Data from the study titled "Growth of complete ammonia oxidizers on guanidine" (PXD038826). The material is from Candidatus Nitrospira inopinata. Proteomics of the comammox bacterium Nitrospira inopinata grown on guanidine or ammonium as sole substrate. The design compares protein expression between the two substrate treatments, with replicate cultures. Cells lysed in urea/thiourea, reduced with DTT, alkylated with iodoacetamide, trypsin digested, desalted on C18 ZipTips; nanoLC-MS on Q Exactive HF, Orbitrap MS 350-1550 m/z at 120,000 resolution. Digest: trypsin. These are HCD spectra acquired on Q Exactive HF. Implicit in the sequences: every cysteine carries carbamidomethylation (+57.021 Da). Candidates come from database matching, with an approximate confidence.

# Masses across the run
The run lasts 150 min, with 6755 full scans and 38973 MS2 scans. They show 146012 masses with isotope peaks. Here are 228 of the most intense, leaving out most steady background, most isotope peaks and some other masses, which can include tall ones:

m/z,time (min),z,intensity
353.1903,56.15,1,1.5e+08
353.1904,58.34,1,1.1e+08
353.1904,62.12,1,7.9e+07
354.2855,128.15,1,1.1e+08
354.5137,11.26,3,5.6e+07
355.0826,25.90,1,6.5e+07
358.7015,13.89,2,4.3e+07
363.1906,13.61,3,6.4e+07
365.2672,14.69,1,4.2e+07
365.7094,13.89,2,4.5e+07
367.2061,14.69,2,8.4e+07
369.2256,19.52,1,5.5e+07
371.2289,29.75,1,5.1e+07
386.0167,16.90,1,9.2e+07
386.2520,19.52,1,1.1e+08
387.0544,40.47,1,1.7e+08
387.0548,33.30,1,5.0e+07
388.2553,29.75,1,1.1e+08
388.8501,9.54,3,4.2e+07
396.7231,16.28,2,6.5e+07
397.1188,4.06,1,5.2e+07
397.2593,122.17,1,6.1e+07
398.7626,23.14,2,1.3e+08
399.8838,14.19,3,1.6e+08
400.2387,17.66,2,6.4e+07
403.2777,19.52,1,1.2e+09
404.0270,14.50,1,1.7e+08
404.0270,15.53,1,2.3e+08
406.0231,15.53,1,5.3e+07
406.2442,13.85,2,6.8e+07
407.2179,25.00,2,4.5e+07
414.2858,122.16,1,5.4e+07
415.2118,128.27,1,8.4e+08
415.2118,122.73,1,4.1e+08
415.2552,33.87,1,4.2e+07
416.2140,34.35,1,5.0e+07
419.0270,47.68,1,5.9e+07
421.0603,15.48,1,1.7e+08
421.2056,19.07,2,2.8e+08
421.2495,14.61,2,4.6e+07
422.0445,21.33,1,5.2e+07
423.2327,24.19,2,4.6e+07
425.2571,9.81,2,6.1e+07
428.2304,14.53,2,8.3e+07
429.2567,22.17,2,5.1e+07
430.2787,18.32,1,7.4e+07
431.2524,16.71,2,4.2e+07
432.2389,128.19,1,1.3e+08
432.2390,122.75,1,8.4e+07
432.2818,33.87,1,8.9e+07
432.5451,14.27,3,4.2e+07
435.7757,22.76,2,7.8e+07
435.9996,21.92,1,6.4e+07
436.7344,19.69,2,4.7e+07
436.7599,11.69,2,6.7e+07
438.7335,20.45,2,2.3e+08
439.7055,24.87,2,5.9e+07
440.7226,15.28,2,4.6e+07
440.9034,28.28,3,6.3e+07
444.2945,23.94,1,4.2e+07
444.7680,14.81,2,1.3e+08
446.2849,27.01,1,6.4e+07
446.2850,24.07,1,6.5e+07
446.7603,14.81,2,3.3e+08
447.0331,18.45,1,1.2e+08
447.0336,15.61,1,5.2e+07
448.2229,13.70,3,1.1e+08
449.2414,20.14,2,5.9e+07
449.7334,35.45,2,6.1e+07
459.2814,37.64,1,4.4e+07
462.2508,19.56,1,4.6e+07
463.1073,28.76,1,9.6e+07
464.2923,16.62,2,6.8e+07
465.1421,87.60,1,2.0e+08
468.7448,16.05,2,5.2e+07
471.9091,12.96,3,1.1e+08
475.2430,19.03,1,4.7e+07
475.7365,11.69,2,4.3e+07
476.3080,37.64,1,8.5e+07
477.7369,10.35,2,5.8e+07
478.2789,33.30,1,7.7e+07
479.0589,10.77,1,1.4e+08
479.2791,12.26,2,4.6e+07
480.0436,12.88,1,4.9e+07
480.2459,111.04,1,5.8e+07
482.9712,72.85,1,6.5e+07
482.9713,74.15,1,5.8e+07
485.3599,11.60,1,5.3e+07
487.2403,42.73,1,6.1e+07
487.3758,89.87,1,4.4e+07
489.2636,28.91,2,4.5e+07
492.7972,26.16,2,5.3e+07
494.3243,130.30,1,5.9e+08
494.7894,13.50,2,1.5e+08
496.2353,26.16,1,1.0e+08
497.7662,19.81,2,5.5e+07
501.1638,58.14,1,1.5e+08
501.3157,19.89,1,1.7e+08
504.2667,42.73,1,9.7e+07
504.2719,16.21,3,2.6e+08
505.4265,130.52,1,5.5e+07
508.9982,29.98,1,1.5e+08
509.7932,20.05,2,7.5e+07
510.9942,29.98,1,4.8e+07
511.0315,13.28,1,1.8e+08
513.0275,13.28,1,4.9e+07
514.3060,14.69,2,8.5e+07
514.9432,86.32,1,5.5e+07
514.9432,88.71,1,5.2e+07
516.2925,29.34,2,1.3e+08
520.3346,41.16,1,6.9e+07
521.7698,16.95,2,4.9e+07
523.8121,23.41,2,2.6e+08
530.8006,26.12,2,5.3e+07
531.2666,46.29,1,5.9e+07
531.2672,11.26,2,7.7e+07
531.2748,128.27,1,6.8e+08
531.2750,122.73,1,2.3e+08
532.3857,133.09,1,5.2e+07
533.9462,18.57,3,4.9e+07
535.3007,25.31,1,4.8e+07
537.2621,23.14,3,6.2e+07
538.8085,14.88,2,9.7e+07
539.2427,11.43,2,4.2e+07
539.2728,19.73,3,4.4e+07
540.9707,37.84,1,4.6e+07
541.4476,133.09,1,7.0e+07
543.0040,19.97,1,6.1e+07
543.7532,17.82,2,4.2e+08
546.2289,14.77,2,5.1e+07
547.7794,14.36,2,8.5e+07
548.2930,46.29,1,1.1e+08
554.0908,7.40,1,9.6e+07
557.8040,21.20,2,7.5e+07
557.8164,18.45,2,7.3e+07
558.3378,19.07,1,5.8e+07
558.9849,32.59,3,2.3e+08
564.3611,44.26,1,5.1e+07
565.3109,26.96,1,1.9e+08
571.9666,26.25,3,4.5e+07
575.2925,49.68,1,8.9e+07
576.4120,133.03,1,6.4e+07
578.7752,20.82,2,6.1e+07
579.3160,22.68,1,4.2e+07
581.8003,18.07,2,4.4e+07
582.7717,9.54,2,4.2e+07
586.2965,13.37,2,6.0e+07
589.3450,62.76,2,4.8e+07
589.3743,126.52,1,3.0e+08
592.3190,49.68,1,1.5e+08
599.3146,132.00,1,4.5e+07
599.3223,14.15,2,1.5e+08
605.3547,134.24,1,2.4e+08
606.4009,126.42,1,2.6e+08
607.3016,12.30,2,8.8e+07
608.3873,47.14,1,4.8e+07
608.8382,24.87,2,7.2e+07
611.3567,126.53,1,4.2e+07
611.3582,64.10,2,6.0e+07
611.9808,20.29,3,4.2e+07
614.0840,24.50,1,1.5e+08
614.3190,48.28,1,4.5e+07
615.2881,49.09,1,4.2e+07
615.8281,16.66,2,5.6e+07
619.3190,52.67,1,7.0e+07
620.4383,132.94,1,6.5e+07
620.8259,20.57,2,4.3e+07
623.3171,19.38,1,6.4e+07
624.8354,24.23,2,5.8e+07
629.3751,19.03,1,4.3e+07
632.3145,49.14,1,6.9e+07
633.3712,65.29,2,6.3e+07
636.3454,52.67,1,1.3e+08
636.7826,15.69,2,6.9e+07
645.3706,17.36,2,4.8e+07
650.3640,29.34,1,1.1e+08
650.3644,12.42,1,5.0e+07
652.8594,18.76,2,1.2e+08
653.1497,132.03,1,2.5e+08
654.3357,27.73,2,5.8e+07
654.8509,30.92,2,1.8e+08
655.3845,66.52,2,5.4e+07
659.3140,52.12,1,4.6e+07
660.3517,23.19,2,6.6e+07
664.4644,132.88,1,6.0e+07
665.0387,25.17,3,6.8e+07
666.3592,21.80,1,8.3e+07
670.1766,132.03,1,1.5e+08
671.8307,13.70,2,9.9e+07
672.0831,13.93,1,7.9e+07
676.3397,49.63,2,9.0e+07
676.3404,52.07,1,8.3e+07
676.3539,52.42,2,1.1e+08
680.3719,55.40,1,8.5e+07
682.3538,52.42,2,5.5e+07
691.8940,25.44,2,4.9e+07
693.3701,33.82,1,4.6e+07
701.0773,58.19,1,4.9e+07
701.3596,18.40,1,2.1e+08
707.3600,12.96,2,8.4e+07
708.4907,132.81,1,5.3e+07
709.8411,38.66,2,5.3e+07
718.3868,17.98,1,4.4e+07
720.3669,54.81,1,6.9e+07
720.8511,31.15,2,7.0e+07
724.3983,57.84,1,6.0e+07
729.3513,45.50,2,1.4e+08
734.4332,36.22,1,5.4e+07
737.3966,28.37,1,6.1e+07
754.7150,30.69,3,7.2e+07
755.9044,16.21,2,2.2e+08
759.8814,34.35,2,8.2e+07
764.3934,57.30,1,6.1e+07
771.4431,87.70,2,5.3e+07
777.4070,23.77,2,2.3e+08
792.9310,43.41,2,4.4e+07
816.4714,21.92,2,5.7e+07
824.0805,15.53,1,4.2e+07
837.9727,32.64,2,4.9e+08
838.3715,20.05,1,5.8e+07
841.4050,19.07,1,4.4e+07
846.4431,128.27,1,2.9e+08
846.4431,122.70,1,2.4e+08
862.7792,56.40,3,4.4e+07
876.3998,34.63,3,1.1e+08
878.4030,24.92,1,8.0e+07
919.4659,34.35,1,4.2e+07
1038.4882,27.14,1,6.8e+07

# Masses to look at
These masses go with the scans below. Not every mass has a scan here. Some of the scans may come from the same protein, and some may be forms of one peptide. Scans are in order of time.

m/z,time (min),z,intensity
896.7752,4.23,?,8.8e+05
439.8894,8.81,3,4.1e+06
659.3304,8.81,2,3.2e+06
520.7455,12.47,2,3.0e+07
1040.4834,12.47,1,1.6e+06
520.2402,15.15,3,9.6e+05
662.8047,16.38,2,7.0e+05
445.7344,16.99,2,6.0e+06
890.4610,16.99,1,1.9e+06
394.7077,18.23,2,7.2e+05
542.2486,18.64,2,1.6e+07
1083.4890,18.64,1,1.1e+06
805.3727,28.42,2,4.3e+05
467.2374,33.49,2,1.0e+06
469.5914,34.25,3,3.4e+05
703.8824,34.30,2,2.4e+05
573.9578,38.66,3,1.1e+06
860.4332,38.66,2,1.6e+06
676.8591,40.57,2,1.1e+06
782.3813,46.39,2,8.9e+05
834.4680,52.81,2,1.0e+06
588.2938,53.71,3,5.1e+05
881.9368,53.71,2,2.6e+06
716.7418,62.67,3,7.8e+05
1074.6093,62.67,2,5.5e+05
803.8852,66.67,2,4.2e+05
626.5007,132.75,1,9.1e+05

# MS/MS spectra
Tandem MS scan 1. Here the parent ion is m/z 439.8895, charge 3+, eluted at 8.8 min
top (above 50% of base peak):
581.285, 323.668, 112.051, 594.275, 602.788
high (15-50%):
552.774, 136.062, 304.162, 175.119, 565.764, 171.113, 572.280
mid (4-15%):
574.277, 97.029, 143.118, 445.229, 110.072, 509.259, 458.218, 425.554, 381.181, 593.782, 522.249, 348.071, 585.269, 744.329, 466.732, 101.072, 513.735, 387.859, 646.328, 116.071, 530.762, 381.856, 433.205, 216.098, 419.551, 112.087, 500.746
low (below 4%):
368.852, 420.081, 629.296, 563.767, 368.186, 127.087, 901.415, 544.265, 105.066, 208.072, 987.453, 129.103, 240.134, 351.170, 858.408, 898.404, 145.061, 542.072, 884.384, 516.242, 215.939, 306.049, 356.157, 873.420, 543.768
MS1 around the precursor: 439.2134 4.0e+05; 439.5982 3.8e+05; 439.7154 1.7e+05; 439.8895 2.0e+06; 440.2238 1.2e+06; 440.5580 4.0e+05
Peptide: LGSQK(carb)DGREER
Certainty: good, 90%
Also possible: -
Identified fragments: immonium Q 101.072 | immonium R-NH3 112.087 | a2 143.118 | internal GS 145.061 | b2 171.113 | y1 175.119 | internal SQ 216.098 | b3-H2O 240.134 | y2 304.162 | y5++ 323.668 | y6++ 381.181 | y3 433.205 | y7-NH3++ 458.218 | y7++ 466.732 | y8-NH3++ 522.249 | y8++ 530.762 | y9-NH3++ 565.764 | b10++ 572.280 | y9++ 574.277 | y10-H2O++ 593.782 | y10-NH3++ 594.275 | y10++ 602.788 | y5-NH3 629.296 | y5 646.328 | y6-NH3 744.329

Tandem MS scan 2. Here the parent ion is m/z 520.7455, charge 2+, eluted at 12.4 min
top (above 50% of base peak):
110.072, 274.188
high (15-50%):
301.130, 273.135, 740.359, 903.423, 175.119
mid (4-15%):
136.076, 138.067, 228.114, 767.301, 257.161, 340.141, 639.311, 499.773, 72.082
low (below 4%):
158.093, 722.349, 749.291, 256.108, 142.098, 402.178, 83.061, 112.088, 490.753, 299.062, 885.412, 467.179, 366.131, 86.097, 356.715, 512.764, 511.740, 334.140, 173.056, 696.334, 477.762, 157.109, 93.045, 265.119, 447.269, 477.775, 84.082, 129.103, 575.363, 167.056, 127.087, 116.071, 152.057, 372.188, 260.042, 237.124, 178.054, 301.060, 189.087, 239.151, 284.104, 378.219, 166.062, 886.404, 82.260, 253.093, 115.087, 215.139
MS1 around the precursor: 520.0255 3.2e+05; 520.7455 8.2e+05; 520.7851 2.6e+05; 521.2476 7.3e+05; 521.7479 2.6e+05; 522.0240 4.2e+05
Peptide: HYTSYDVR
Certainty: firm, 99%
Also possible: -
Identified fragments: immonium V 72.082 | immonium H 110.072 | immonium R-NH3 112.088 | immonium Y 136.076 | y1-H2O 157.109 | y1-NH3 158.093 | y1 175.119 | internal TS 189.087 | internal YT-CO 237.124 | y2-NH3 257.161 | internal YT 265.119 | a2 273.135 | y2 274.188 | b2 301.130 | internal SYD 366.131 | y3-NH3 372.188 | b3 402.178 | internal TSYD 467.179 | precursor-H2O++ 511.740 | y5 639.311 | y6-H2O 722.349 | y6 740.359 | b6-H2O 749.291 | b6 767.301 | y7-H2O 885.412 | y7-NH3 886.404 | y7 903.423

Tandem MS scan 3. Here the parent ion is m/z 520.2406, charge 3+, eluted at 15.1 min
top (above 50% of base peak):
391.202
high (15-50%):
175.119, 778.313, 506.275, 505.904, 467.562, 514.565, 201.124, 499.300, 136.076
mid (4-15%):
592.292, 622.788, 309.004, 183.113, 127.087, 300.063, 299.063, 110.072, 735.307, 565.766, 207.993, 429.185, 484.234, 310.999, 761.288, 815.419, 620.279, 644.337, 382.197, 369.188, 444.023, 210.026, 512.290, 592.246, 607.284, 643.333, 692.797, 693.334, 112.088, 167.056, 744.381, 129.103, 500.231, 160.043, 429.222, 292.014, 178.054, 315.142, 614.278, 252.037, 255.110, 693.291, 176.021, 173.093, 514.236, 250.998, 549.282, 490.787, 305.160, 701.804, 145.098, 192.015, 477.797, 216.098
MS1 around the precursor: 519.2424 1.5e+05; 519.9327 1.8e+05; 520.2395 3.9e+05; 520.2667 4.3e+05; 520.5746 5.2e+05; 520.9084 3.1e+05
Peptide: (carb)-DRNYADATYRDR
Certainty: fair, 70%
Also possible: -
Identified fragments: immonium R-NH3 112.088 | immonium Y 136.076 | internal AT-CO 145.098 | internal AT 173.093 | y1 175.119 | y4++ 305.160 | b2 315.142 | y6-H2O++ 382.197 | y6++ 391.202 | b3 429.185 | y3-NH3 429.222 | y11+++ 467.562 | y8++ 484.234 | precursor-H2O+++ 514.236 | precursor-NH3+++ 514.565 | y9++ 565.766 | b4 592.246 | y10-NH3++ 614.278 | y10++ 622.788 | b11++ 692.797 | y5-NH3 693.334 | b6-NH3 761.288 | b6 778.313

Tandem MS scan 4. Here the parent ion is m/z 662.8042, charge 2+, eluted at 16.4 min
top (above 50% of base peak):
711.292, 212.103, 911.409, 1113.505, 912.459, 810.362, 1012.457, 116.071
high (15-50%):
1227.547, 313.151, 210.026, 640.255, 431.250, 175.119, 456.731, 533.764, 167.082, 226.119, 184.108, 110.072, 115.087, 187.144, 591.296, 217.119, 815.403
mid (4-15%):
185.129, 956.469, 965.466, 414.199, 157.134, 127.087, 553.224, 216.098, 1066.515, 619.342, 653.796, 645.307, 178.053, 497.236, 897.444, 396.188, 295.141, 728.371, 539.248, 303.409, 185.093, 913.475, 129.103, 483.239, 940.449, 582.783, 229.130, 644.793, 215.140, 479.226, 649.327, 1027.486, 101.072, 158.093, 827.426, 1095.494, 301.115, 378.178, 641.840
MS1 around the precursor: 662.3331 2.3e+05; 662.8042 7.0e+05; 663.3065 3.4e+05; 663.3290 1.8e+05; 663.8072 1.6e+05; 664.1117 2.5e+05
Peptide: PNTTTVASCMSR
Certainty: firm, 99%
Also possible: -
Identified fragments: y1-NH3 158.093 | y1 175.119 | a2 184.108 | b2 212.103 | internal NT 216.098 | b3-H2O 295.141 | b3 313.151 | b4-H2O 396.188 | b4 414.199 | b5-H2O 497.236 | y4 553.224 | y5 640.255 | precursor-H2O++ 653.796 | y6 711.292 | y7 810.362 | y8 911.409 | y9 1012.457 | y10-H2O 1095.494 | y10 1113.505 | y11 1227.547

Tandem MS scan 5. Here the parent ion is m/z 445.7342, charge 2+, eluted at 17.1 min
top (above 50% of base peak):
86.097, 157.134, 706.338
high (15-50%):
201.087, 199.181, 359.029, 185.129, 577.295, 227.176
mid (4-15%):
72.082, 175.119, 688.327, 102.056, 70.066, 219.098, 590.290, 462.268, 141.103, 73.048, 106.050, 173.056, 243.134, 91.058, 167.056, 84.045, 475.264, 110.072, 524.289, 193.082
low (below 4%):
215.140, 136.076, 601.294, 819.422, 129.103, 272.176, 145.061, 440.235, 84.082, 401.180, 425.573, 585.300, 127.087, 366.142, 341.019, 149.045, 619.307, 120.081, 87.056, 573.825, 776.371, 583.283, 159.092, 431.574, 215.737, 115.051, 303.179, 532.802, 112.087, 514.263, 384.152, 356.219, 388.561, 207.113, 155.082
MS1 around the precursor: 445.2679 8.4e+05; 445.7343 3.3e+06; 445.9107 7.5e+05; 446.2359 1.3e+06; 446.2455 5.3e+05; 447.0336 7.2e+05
Peptide: ALEDRLSS
Certainty: firm, 99%
Also possible: -
Identified fragments: immonium E-H2O 84.045 | immonium L/I 86.097 | immonium E 102.056 | y1 106.050 | immonium R-NH3 112.087 | a2 157.134 | b2 185.129 | y2 193.082 | internal LE-CO 215.140 | internal LE 243.134 | internal EDR 401.180 | y4 462.268 | internal LEDR 514.263 | y5 577.295 | b5 585.300 | y6-H2O 688.327 | y6 706.338 | y7 819.422

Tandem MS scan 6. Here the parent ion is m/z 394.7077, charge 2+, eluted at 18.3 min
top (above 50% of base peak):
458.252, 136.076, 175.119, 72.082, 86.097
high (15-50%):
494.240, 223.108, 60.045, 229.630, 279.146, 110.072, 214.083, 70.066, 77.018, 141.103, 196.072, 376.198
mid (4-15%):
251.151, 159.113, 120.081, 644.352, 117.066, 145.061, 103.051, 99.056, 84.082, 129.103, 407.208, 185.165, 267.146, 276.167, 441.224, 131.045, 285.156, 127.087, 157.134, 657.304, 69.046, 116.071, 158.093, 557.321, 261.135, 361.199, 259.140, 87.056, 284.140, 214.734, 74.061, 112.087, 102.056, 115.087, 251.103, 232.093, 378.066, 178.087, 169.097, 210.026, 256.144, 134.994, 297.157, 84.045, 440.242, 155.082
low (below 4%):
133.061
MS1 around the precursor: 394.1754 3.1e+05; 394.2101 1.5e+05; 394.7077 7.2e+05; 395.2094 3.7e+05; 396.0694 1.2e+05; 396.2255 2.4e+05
Peptide: GSSVPWR
Certainty: firm, 98%
Also possible: -
Identified fragments: immonium S 60.045 | immonium P 70.066 | immonium V 72.082 | immonium R-NH3 112.087 | a2 117.066 | b2 145.061 | y1-NH3 158.093 | y1 175.119 | b3-H2O 214.083 | b3 232.093 | y2 361.199 | y3-H2O 440.242 | y3-NH3 441.224 | y3 458.252 | y4 557.321 | y5 644.352

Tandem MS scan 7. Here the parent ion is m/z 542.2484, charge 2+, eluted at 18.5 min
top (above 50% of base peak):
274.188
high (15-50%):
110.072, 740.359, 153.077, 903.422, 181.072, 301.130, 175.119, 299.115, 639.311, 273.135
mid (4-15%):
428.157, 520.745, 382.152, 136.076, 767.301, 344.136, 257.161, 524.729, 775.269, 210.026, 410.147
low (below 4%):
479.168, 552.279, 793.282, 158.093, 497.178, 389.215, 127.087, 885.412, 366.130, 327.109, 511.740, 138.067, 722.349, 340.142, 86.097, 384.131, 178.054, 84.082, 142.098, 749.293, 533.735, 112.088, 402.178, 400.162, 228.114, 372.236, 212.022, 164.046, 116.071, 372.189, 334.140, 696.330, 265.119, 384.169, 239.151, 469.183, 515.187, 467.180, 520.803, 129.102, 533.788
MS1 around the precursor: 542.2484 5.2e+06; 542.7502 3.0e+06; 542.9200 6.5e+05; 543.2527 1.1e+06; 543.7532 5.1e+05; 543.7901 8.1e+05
Against scan 2, the neutral mass is about 43.01 Da heavier. Recurring here: that scan's y1, y2, y5, y6 and y7. Moved by the same mass: scan 2's b2 to 344.136.
Peptide: (carb)-HYTSYDVR
Certainty: good, 90%
Also possible: -
Identified fragments: immonium H 110.072 | immonium R-NH3 112.088 | immonium Y 136.076 | a1 153.077 | y1-NH3 158.093 | y1 175.119 | b1 181.072 | y2-NH3 257.161 | internal YT 265.119 | y2 274.188 | b2 344.136 | internal SYD 366.130 | y3-NH3 372.189 | y3 389.215 | internal TSYD 467.180 | precursor-NH3++ 533.735 | y4 552.279 | y5 639.311 | y6-H2O 722.349 | y6 740.359 | y7-H2O 885.412 | y7 903.422

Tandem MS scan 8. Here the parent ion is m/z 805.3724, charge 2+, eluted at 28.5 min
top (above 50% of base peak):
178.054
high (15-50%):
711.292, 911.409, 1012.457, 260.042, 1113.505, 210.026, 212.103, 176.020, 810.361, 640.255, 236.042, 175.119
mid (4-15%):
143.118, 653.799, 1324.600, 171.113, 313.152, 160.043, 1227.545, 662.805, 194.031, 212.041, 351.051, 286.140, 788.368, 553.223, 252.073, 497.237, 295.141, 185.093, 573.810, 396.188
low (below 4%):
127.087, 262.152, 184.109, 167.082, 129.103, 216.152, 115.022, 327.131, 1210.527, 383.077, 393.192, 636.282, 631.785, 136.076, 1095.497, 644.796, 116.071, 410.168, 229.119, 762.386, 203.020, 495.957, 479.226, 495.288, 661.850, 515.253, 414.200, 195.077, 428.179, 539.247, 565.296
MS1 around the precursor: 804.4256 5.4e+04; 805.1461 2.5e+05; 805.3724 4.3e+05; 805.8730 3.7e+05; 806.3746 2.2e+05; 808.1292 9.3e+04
Relative to scan 4, the neutral mass is about 285.14 Da heavier. The peaks in common include that scan's y4, y5, y6, y7, y8, y9, y10 and y11. Shifted by that mass: that scan's b2 to 497.237 (b5 here).
Peptide: GLDPNTTTVASCMSR
Certainty: firm, 99%
Also possible: -
Identified fragments: a2 143.118 | b2 171.113 | y1 175.119 | internal PN-CO 184.109 | internal PN 212.103 | internal LD 229.119 | y2 262.152 | b3 286.140 | internal PNT-H2O 295.141 | internal PNT 313.152 | internal DPN 327.131 | y3 393.192 | internal PNTT 414.200 | internal DPNT 428.179 | b5-H2O 479.226 | b5 497.237 | y4 553.223 | y5 640.255 | y12-H2O++ 653.799 | y12++ 662.805 | y6 711.292 | y7 810.361 | y8 911.409 | y9 1012.457 | y10-H2O 1095.497 | y10 1113.505 | y11-NH3 1210.527 | y11 1227.545 | y12 1324.600

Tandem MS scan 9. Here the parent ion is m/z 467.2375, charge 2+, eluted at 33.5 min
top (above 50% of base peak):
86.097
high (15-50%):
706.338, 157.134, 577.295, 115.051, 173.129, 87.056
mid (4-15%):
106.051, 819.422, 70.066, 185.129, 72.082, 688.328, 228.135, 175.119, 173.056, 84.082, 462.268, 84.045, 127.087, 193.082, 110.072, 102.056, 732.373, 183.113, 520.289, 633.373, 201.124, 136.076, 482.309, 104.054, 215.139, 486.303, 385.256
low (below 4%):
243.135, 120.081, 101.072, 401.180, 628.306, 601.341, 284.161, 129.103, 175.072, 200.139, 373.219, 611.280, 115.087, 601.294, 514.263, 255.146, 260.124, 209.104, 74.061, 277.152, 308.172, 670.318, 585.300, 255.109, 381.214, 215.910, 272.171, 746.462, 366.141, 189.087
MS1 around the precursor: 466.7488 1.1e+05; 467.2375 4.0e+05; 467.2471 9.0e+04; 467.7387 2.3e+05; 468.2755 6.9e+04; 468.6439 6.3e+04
Relative to scan 5, this peptide measures about 43.01 Da heavier. Shared peaks include that scan's y1, y2, y4, y5, y6 and y7. Moved by the same mass: scan 5's b2 to 228.135, b5 to 628.306.
Peptide: (carb)-ALEDRLSS
Certainty: good, 90%
Also possible: -
Identified fragments: immonium E-H2O 84.045 | immonium L/I 86.097 | a1 87.056 | immonium E 102.056 | y1 106.051 | b1 115.051 | internal LS-CO 173.129 | y2-H2O 175.072 | internal LS-H2O 183.113 | y2 193.082 | a2 200.139 | internal LS 201.124 | internal LE-CO 215.139 | b2 228.135 | internal LE 243.135 | internal EDR 401.180 | y4 462.268 | internal LEDR 514.263 | y5 577.295 | b5-NH3 611.280 | b5 628.306 | y6-H2O 688.328 | y6 706.338 | y7 819.422

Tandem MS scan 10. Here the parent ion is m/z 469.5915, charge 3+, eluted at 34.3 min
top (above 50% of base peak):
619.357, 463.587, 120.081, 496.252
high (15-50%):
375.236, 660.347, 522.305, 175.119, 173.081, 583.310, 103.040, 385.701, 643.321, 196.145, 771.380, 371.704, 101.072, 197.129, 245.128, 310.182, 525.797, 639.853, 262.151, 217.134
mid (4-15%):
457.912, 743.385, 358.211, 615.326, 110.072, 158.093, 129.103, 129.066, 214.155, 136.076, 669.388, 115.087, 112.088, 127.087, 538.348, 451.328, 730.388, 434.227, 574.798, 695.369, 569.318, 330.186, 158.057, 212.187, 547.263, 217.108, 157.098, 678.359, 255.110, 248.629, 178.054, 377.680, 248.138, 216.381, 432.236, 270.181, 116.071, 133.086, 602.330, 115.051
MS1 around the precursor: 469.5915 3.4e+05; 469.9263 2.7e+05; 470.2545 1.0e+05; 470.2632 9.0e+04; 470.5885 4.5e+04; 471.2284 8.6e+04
Peptide: QLDRFQPFLSR
Certainty: firm, 99%
Also possible: -
Identified fragments: a1 101.072 | immonium R-NH3 112.088 | immonium F 120.081 | y1-NH3 158.093 | y1 175.119 | a2 214.155 | y2-NH3 245.128 | b4-H2O++ 248.138 | b4-NH3++ 248.629 | y2 262.151 | y5++ 310.182 | y3-NH3 358.211 | y3 375.236 | b6-H2O++ 385.701 | internal RFQ 432.236 | b7-H2O++ 434.227 | precursor-H2O+++ 463.587 | b4-NH3 496.252 | y4 522.305 | y8++ 525.797 | internal DRFQ 547.263 | y9-NH3++ 574.798 | y9++ 583.310 | y5-NH3 602.330 | y5 619.357 | y10++ 639.853 | b5-NH3 643.321 | b5 660.347 | y6-NH3 730.388 | b6-NH3 771.380

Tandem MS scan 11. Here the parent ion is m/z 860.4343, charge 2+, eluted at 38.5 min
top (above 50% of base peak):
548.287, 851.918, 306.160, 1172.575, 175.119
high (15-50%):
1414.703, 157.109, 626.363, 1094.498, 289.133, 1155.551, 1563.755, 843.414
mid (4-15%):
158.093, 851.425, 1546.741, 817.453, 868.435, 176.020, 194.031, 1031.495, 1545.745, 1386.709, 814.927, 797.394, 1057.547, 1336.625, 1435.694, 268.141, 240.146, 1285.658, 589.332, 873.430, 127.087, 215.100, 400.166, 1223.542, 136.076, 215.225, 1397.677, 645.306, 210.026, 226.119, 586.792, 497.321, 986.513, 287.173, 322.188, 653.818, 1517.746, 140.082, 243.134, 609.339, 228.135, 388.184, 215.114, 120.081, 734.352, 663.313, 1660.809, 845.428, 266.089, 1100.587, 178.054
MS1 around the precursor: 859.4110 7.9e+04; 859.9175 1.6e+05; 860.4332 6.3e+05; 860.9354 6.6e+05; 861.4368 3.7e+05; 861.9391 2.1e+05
Peptide: RQVLESCLADLEMR
Certainty: firm, 99%
Also possible: -
Identified fragments: y1-H2O 157.109 | y1-NH3 158.093 | y1 175.119 | internal QV 228.135 | internal LE 243.134 | b2-NH3 268.141 | y2-NH3 289.133 | y2 306.160 | b4 497.321 | y4 548.287 | b10++ 586.792 | b5-NH3 609.339 | b5 626.363 | y5-H2O 645.306 | y5 663.313 | y6 734.352 | a7 845.428 | precursor-H2O++ 851.425 | precursor-NH3++ 851.918 | b7 873.430 | b8 986.513 | b9 1057.547 | y9 1094.498 | b10-NH3 1155.551 | b10 1172.575 | y10 1223.542 | b11 1285.658 | y11 1336.625 | a12 1386.709 | b12-NH3 1397.677 | b12 1414.703 | y12 1435.694 | a13 1517.746 | b13 1545.745 | y13-NH3 1546.741 | y13 1563.755

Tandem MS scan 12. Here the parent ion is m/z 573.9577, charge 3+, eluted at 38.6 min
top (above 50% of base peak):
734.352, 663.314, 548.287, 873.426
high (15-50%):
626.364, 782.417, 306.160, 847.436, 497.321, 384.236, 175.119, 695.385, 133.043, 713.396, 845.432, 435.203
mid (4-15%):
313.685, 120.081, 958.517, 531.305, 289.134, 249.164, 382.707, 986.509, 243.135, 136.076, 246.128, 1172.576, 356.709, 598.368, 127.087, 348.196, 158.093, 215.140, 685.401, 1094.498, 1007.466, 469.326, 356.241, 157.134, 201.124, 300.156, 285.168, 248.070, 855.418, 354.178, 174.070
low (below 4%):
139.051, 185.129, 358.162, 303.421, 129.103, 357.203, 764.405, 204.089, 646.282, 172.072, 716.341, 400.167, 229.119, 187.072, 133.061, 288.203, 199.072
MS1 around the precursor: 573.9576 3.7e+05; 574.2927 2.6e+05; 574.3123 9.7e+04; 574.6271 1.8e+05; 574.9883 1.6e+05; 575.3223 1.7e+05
The same neutral mass as scan 11, at another charge and at about the same time. Shared peaks include that scan's b8, b10, y1, y2, y4, y5, y6 and y9.
Peptide: RQVLESCLADLEMR
Certainty: firm, 99%
Also possible: -
Identified fragments: immonium C(cam) 133.043 | internal LA-CO 157.134 | y1-NH3 158.093 | y1 175.119 | internal LA 185.129 | internal AD 187.072 | internal DL-CO 201.124 | internal LE-CO 215.140 | internal DL 229.119 | internal LE 243.135 | internal SC 248.070 | b4++ 249.164 | b2 285.168 | y2-NH3 289.134 | internal LAD 300.156 | y2 306.160 | b5++ 313.685 | b6-H2O++ 348.196 | a3 356.241 | b6++ 357.203 | internal DLE 358.162 | b3 384.236 | y3 435.203 | a4 469.326 | b4 497.321 | y4 548.287 | a5 598.368 | b5 626.364 | y5-NH3 646.282 | y5 663.314 | a6 685.401 | b6-H2O 695.385 | b6 713.396 | y6-H2O 716.341 | y6 734.352 | a7 845.432 | y7 847.436 | b7-H2O 855.418 | b7 873.426 | a8 958.517 | b8 986.509 | y8 1007.466 | y9 1094.498 | b10 1172.576

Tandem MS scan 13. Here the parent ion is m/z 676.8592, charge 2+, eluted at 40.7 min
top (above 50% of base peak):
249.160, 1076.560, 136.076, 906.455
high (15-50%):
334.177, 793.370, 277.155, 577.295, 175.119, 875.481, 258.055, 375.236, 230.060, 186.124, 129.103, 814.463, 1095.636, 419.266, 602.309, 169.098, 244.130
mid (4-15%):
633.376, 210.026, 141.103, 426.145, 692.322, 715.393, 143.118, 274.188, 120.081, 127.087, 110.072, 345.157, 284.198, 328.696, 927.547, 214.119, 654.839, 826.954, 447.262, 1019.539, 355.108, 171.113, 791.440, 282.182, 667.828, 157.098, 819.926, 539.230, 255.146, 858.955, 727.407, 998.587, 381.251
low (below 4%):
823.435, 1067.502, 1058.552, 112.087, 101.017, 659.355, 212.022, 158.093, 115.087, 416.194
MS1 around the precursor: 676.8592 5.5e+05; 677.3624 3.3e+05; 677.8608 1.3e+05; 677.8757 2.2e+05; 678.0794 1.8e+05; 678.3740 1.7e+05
Peptide: YIGIITDSDLSR
Certainty: firm, 99%
Also possible: -
Identified fragments: immonium R-NH3 112.087 | immonium Y 136.076 | internal IG-CO 143.118 | y1-NH3 158.093 | internal IG 171.113 | y1 175.119 | a2 249.160 | b2 277.155 | internal IGI 284.198 | b3 334.177 | y3 375.236 | a4 419.266 | b4 447.262 | y5 577.295 | y6 692.322 | y7 793.370 | y8 906.455 | y9 1019.539 | y10-H2O 1058.552 | y10 1076.560

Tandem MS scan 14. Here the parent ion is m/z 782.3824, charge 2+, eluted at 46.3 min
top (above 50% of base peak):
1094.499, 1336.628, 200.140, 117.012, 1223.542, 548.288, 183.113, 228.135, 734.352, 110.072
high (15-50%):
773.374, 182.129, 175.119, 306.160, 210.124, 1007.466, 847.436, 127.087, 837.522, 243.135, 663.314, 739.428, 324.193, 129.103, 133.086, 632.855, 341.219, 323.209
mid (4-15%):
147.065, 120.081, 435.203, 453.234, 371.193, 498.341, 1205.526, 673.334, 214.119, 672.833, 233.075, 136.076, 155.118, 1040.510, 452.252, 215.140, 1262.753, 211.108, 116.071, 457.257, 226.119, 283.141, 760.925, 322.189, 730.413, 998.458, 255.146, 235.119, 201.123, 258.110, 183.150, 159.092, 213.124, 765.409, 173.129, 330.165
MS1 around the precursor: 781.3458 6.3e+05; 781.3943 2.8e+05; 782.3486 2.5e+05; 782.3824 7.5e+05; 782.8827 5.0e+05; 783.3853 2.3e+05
Compared with scan 12, this peptide measures about 156.10 Da lighter. Shared peaks include scan 12's y2, y3, y4, y5, y6, y7, y8 and y9. Moved by the same mass: scan 12's b3 to 228.135 (b2 here), b4 to 341.219 (b3 here).
Peptide: QVLESCLADLEMR
Certainty: firm, 99%
Also possible: -
Identified fragments: y1 175.119 | a2 200.140 | b2-H2O 210.124 | b2-NH3 211.108 | internal LE-CO 215.140 | b2 228.135 | internal LE 243.135 | y2 306.160 | b3-H2O 323.209 | b3-NH3 324.193 | internal LES 330.165 | b3 341.219 | y3 435.203 | b4-H2O 452.252 | b4-NH3 453.234 | y4 548.288 | y5 663.314 | y6 734.352 | precursor-H2O++ 773.374 | y7 847.436 | b9-H2O 998.458 | y8 1007.466 | y9 1094.499 | y10-H2O 1205.526 | y10 1223.542 | y11 1336.628

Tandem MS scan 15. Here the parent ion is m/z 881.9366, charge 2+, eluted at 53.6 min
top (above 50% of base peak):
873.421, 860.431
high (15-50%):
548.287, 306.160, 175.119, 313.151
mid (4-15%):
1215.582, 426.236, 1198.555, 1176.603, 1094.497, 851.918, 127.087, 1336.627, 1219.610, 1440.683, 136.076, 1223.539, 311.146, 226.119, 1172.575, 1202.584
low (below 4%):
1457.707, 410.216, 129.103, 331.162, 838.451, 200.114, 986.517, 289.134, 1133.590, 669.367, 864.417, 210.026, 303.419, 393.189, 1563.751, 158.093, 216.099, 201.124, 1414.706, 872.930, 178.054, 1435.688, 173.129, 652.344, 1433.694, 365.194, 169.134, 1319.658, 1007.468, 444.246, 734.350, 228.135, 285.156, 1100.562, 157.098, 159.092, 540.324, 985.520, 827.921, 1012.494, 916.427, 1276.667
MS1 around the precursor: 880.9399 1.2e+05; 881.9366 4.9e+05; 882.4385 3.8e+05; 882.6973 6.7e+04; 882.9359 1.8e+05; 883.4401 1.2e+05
Compared with scan 11, the neutral mass is about 43.00 Da heavier. Recurring here: that scan's y2, y4, y6, y9, y10, y11, y12 and y13. Shifted by that mass: scan 11's b4 to 540.324, b5 to 669.367, b7 to 916.427, b9 to 1100.562, b10 to 1215.582.
Peptide: (carb)-RQVLESCLADLEMR
Certainty: good, 90%
Also possible: -
Identified fragments: y1-NH3 158.093 | y1 175.119 | b1 200.114 | internal QV 228.135 | y2-NH3 289.134 | y2 306.160 | b2-NH3 311.146 | b3-NH3 410.216 | b4 540.324 | y4 548.287 | b5-NH3 652.344 | b5 669.367 | y6 734.350 | precursor-H2O++ 872.930 | precursor-NH3++ 873.421 | b7 916.427 | y8 1007.468 | b8-NH3 1012.494 | y9 1094.497 | b9 1100.562 | b10-NH3 1198.555 | b10 1215.582 | y10 1223.539 | y11 1336.627 | y12 1435.688 | b12-NH3 1440.683 | b12 1457.707 | y13 1563.751

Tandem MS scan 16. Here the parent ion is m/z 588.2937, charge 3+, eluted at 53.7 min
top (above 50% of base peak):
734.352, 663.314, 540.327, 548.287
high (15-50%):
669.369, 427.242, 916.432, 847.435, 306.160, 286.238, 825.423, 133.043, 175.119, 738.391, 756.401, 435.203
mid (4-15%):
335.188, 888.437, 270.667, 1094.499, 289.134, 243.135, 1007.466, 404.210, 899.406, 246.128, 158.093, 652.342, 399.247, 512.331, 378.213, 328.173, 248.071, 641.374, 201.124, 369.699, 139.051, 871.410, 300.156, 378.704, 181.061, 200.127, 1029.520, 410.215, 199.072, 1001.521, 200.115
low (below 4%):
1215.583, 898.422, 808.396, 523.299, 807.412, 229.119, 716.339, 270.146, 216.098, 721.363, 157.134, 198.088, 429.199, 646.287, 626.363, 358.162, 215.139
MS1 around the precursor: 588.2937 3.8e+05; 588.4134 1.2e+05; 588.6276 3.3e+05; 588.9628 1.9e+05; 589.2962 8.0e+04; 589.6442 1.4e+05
The same neutral mass as scan 15, at another charge and at about the same time. The peaks in common include that scan's b7, b10, y1, y2, y4, y6, y8 and y9.
Peptide: (carb)-RQVLESCLADLEMR
Certainty: good, 90%
Also possible: -
Identified fragments: immonium C(cam) 133.043 | y1-NH3 158.093 | y1 175.119 | b1 200.115 | internal DL-CO 201.124 | internal LE-CO 215.139 | internal DL 229.119 | internal LE 243.135 | internal SC 248.071 | b4++ 270.667 | y2-NH3 289.134 | internal LAD 300.156 | y2 306.160 | b2 328.173 | b5++ 335.188 | internal DLE 358.162 | b6-H2O++ 369.699 | b6++ 378.704 | a3 399.247 | b3-NH3 410.215 | b3 427.242 | internal ADLE 429.199 | y3 435.203 | a4 512.331 | b4-NH3 523.299 | b4 540.327 | y4 548.287 | a5 641.374 | y5-NH3 646.287 | b5-NH3 652.342 | y5 663.314 | b5 669.369 | y6-H2O 716.339 | y6 734.352 | b6-H2O 738.391 | b6 756.401 | y7 847.435 | a7 888.437 | b7-H2O 898.422 | b7-NH3 899.406 | b7 916.432 | a8 1001.521 | y8 1007.466 | b8 1029.520 | y9 1094.499 | b10 1215.583

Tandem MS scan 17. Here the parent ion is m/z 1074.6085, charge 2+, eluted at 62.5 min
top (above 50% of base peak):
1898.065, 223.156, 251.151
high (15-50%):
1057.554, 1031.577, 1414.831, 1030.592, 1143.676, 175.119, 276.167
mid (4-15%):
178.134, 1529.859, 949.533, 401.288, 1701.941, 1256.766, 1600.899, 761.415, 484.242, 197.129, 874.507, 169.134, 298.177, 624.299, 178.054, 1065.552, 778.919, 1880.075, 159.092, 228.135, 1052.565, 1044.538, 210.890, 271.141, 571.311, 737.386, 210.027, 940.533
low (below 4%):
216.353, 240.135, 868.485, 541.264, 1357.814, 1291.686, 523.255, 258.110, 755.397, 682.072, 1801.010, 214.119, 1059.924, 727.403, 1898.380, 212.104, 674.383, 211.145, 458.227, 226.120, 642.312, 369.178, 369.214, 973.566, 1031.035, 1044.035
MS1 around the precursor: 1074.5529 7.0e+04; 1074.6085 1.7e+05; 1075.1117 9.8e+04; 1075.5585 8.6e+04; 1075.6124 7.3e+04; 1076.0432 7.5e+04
Peptide: HIPVTADGTIIGVLSASDLLR
Certainty: firm, 99%
Also possible: -
Identified fragments: internal PV-CO 169.134 | y1 175.119 | internal PV 197.129 | internal IP 211.145 | a2 223.156 | b2 251.151 | internal PVT 298.177 | internal PVTA 369.214 | y3 401.288 | internal PVTAD 484.242 | internal PVTADG 541.264 | y6 674.383 | y7 761.415 | y8 874.507 | y19-H2O++ 940.533 | y19++ 949.533 | y9 973.566 | y10 1030.592 | y11 1143.676 | y12 1256.766 | y13 1357.814 | y14 1414.831 | y15 1529.859 | y16 1600.899 | y17 1701.941 | y18 1801.010 | y19 1898.065

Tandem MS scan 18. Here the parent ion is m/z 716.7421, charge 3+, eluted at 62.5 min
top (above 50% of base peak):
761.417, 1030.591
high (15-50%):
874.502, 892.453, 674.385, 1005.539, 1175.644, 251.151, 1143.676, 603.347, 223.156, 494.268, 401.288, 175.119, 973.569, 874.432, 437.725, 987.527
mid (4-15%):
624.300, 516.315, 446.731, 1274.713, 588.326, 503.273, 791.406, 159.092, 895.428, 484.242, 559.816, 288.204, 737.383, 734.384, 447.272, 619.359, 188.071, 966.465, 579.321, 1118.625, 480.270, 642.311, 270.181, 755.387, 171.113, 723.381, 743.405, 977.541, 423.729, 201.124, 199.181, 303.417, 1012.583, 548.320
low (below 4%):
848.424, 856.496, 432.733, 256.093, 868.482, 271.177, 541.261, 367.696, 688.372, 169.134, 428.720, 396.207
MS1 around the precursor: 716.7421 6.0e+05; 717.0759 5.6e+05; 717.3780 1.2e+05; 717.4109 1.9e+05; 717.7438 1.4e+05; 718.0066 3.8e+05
Same neutral mass as scan 17, in a different charge state and at about the same time. The peaks in common include that scan's y1, y3, y6, y7, y8, y9, y10 and y11.
Peptide: HIPVTADGTIIGVLSASDLLR
Certainty: firm, 99%
Also possible: -
Identified fragments: internal IG 171.113 | y1 175.119 | internal VT 201.124 | a2 223.156 | b2 251.151 | internal IGV 270.181 | y2-NH3 271.177 | y2 288.204 | b7++ 367.696 | b8++ 396.207 | y3 401.288 | b9-H2O++ 437.725 | b9++ 446.731 | b4 447.272 | internal PVTAD 484.242 | b10-H2O++ 494.268 | b10++ 503.273 | y4 516.315 | internal PVTADG 541.261 | b5 548.320 | b11++ 559.816 | b12-H2O++ 579.321 | b12++ 588.326 | y5 603.347 | b6 619.359 | y6 674.385 | b7 734.384 | y7-H2O 743.405 | y7 761.417 | b8 791.406 | y8-H2O 856.496 | y8 874.502 | b9 892.453 | y9 973.569 | a10 977.541 | b10-H2O 987.527 | b10 1005.539 | y10-H2O 1012.583 | y10 1030.591 | b11 1118.625 | y11 1143.676 | b12 1175.644 | b13 1274.713

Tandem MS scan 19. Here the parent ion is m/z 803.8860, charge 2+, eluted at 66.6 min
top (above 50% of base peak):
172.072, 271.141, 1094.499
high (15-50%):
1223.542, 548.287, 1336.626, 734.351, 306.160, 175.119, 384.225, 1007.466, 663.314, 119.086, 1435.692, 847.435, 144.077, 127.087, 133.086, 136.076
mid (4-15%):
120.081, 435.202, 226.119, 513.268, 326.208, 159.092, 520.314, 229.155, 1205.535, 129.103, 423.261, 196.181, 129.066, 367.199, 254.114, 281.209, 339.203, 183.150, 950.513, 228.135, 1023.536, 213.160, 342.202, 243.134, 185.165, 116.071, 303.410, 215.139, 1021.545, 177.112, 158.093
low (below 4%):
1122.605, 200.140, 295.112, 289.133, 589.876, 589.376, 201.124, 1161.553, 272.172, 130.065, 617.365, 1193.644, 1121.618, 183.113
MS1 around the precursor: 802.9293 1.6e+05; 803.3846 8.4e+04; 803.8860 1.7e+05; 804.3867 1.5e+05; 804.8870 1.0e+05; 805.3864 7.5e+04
Relative to scan 14, the neutral mass is about 43.01 Da heavier. The peaks in common include scan 14's y4, y5, y6, y7, y8, y9, y10 and y11. Moved by the same mass: scan 14's b2 to 271.141, b3 to 384.225.
Peptide: (carb)-QVLESCLADLEMR
Certainty: good, 90%
Also possible: -
Identified fragments: a1 144.077 | y1-NH3 158.093 | b1 172.072 | y1 175.119 | internal VL-CO 185.165 | internal VL 213.160 | internal LE-CO 215.139 | internal LE 243.134 | b2-NH3 254.114 | b2 271.141 | y2-NH3 289.133 | y2 306.160 | internal VLE 342.202 | b3-NH3 367.199 | b3 384.225 | y3 435.202 | b4 513.268 | y4 548.287 | y5 663.314 | y6 734.351 | y7 847.435 | y8 1007.466 | y9 1094.499 | y10-H2O 1205.535 | y10 1223.542 | y11 1336.626 | y12 1435.692

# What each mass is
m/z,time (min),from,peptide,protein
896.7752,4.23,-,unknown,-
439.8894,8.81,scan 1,LGSQK(carb)DGREER,CBS domain-containing protein (A0A0S4KQN3)
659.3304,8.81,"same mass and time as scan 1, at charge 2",LGSQK(carb)DGREER,CBS domain-containing protein (A0A0S4KQN3)
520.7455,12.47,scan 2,HYTSYDVR,CBS domain-containing protein (A0A0S4KQN3)
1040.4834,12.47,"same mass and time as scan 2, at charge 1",HYTSYDVR,CBS domain-containing protein (A0A0S4KQN3)
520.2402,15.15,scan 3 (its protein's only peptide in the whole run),(carb)-DRNYADATYRDR (uncertain),"der, if the peptide is right (rests on one peptide)"
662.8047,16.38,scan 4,PNTTTVASCMSR,CBS domain-containing protein (A0A0S4KQN3)
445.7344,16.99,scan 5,ALEDRLSS,CBS domain-containing protein (A0A0S4KQN3)
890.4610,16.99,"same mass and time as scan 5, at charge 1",ALEDRLSS,CBS domain-containing protein (A0A0S4KQN3)
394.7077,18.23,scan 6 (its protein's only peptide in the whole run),GSSVPWR,"Putative Quinol-cytochrome c reductase, cytochrome c subunit (A0A0S4KPC5) (rests on one peptide)"
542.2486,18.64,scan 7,(carb)-HYTSYDVR,CBS domain-containing protein (A0A0S4KQN3)
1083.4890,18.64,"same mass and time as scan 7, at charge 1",(carb)-HYTSYDVR,CBS domain-containing protein (A0A0S4KQN3)
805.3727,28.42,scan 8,GLDPNTTTVASCMSR,CBS domain-containing protein (A0A0S4KQN3)
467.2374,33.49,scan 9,(carb)-ALEDRLSS,CBS domain-containing protein (A0A0S4KQN3)
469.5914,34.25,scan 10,QLDRFQPFLSR,CBS domain-containing protein (A0A0S4KQN3)
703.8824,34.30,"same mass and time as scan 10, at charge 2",QLDRFQPFLSR,CBS domain-containing protein (A0A0S4KQN3)
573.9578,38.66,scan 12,RQVLESCLADLEMR,CBS domain-containing protein (A0A0S4KQN3)
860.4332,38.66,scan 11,RQVLESCLADLEMR,CBS domain-containing protein (A0A0S4KQN3)
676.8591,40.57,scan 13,YIGIITDSDLSR,CBS domain-containing protein (A0A0S4KQN3)
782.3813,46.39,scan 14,QVLESCLADLEMR,CBS domain-containing protein (A0A0S4KQN3)
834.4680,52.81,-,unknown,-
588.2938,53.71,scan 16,(carb)-RQVLESCLADLEMR,CBS domain-containing protein (A0A0S4KQN3)
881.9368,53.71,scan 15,(carb)-RQVLESCLADLEMR,CBS domain-containing protein (A0A0S4KQN3)
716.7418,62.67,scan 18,HIPVTADGTIIGVLSASDLLR,CBS domain-containing protein (A0A0S4KQN3)
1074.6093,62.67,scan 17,HIPVTADGTIIGVLSASDLLR,CBS domain-containing protein (A0A0S4KQN3)
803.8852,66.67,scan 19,(carb)-QVLESCLADLEMR,CBS domain-containing protein (A0A0S4KQN3)
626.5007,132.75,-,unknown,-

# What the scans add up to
- Scans 1, 2, 4, 5, 7, 8, 9, 10, 11, 12, 13, 14, 15, 16, 17, 18 and 19: 10 peptides of CBS domain-containing protein (NITINOP_1780, A0A0S4KQN3, Candidatus Nitrospira). These scans cover residues 25-35, 99-112, 120-130, 135-142, 173-184, 190-204 and 229-257 of its 257 residues.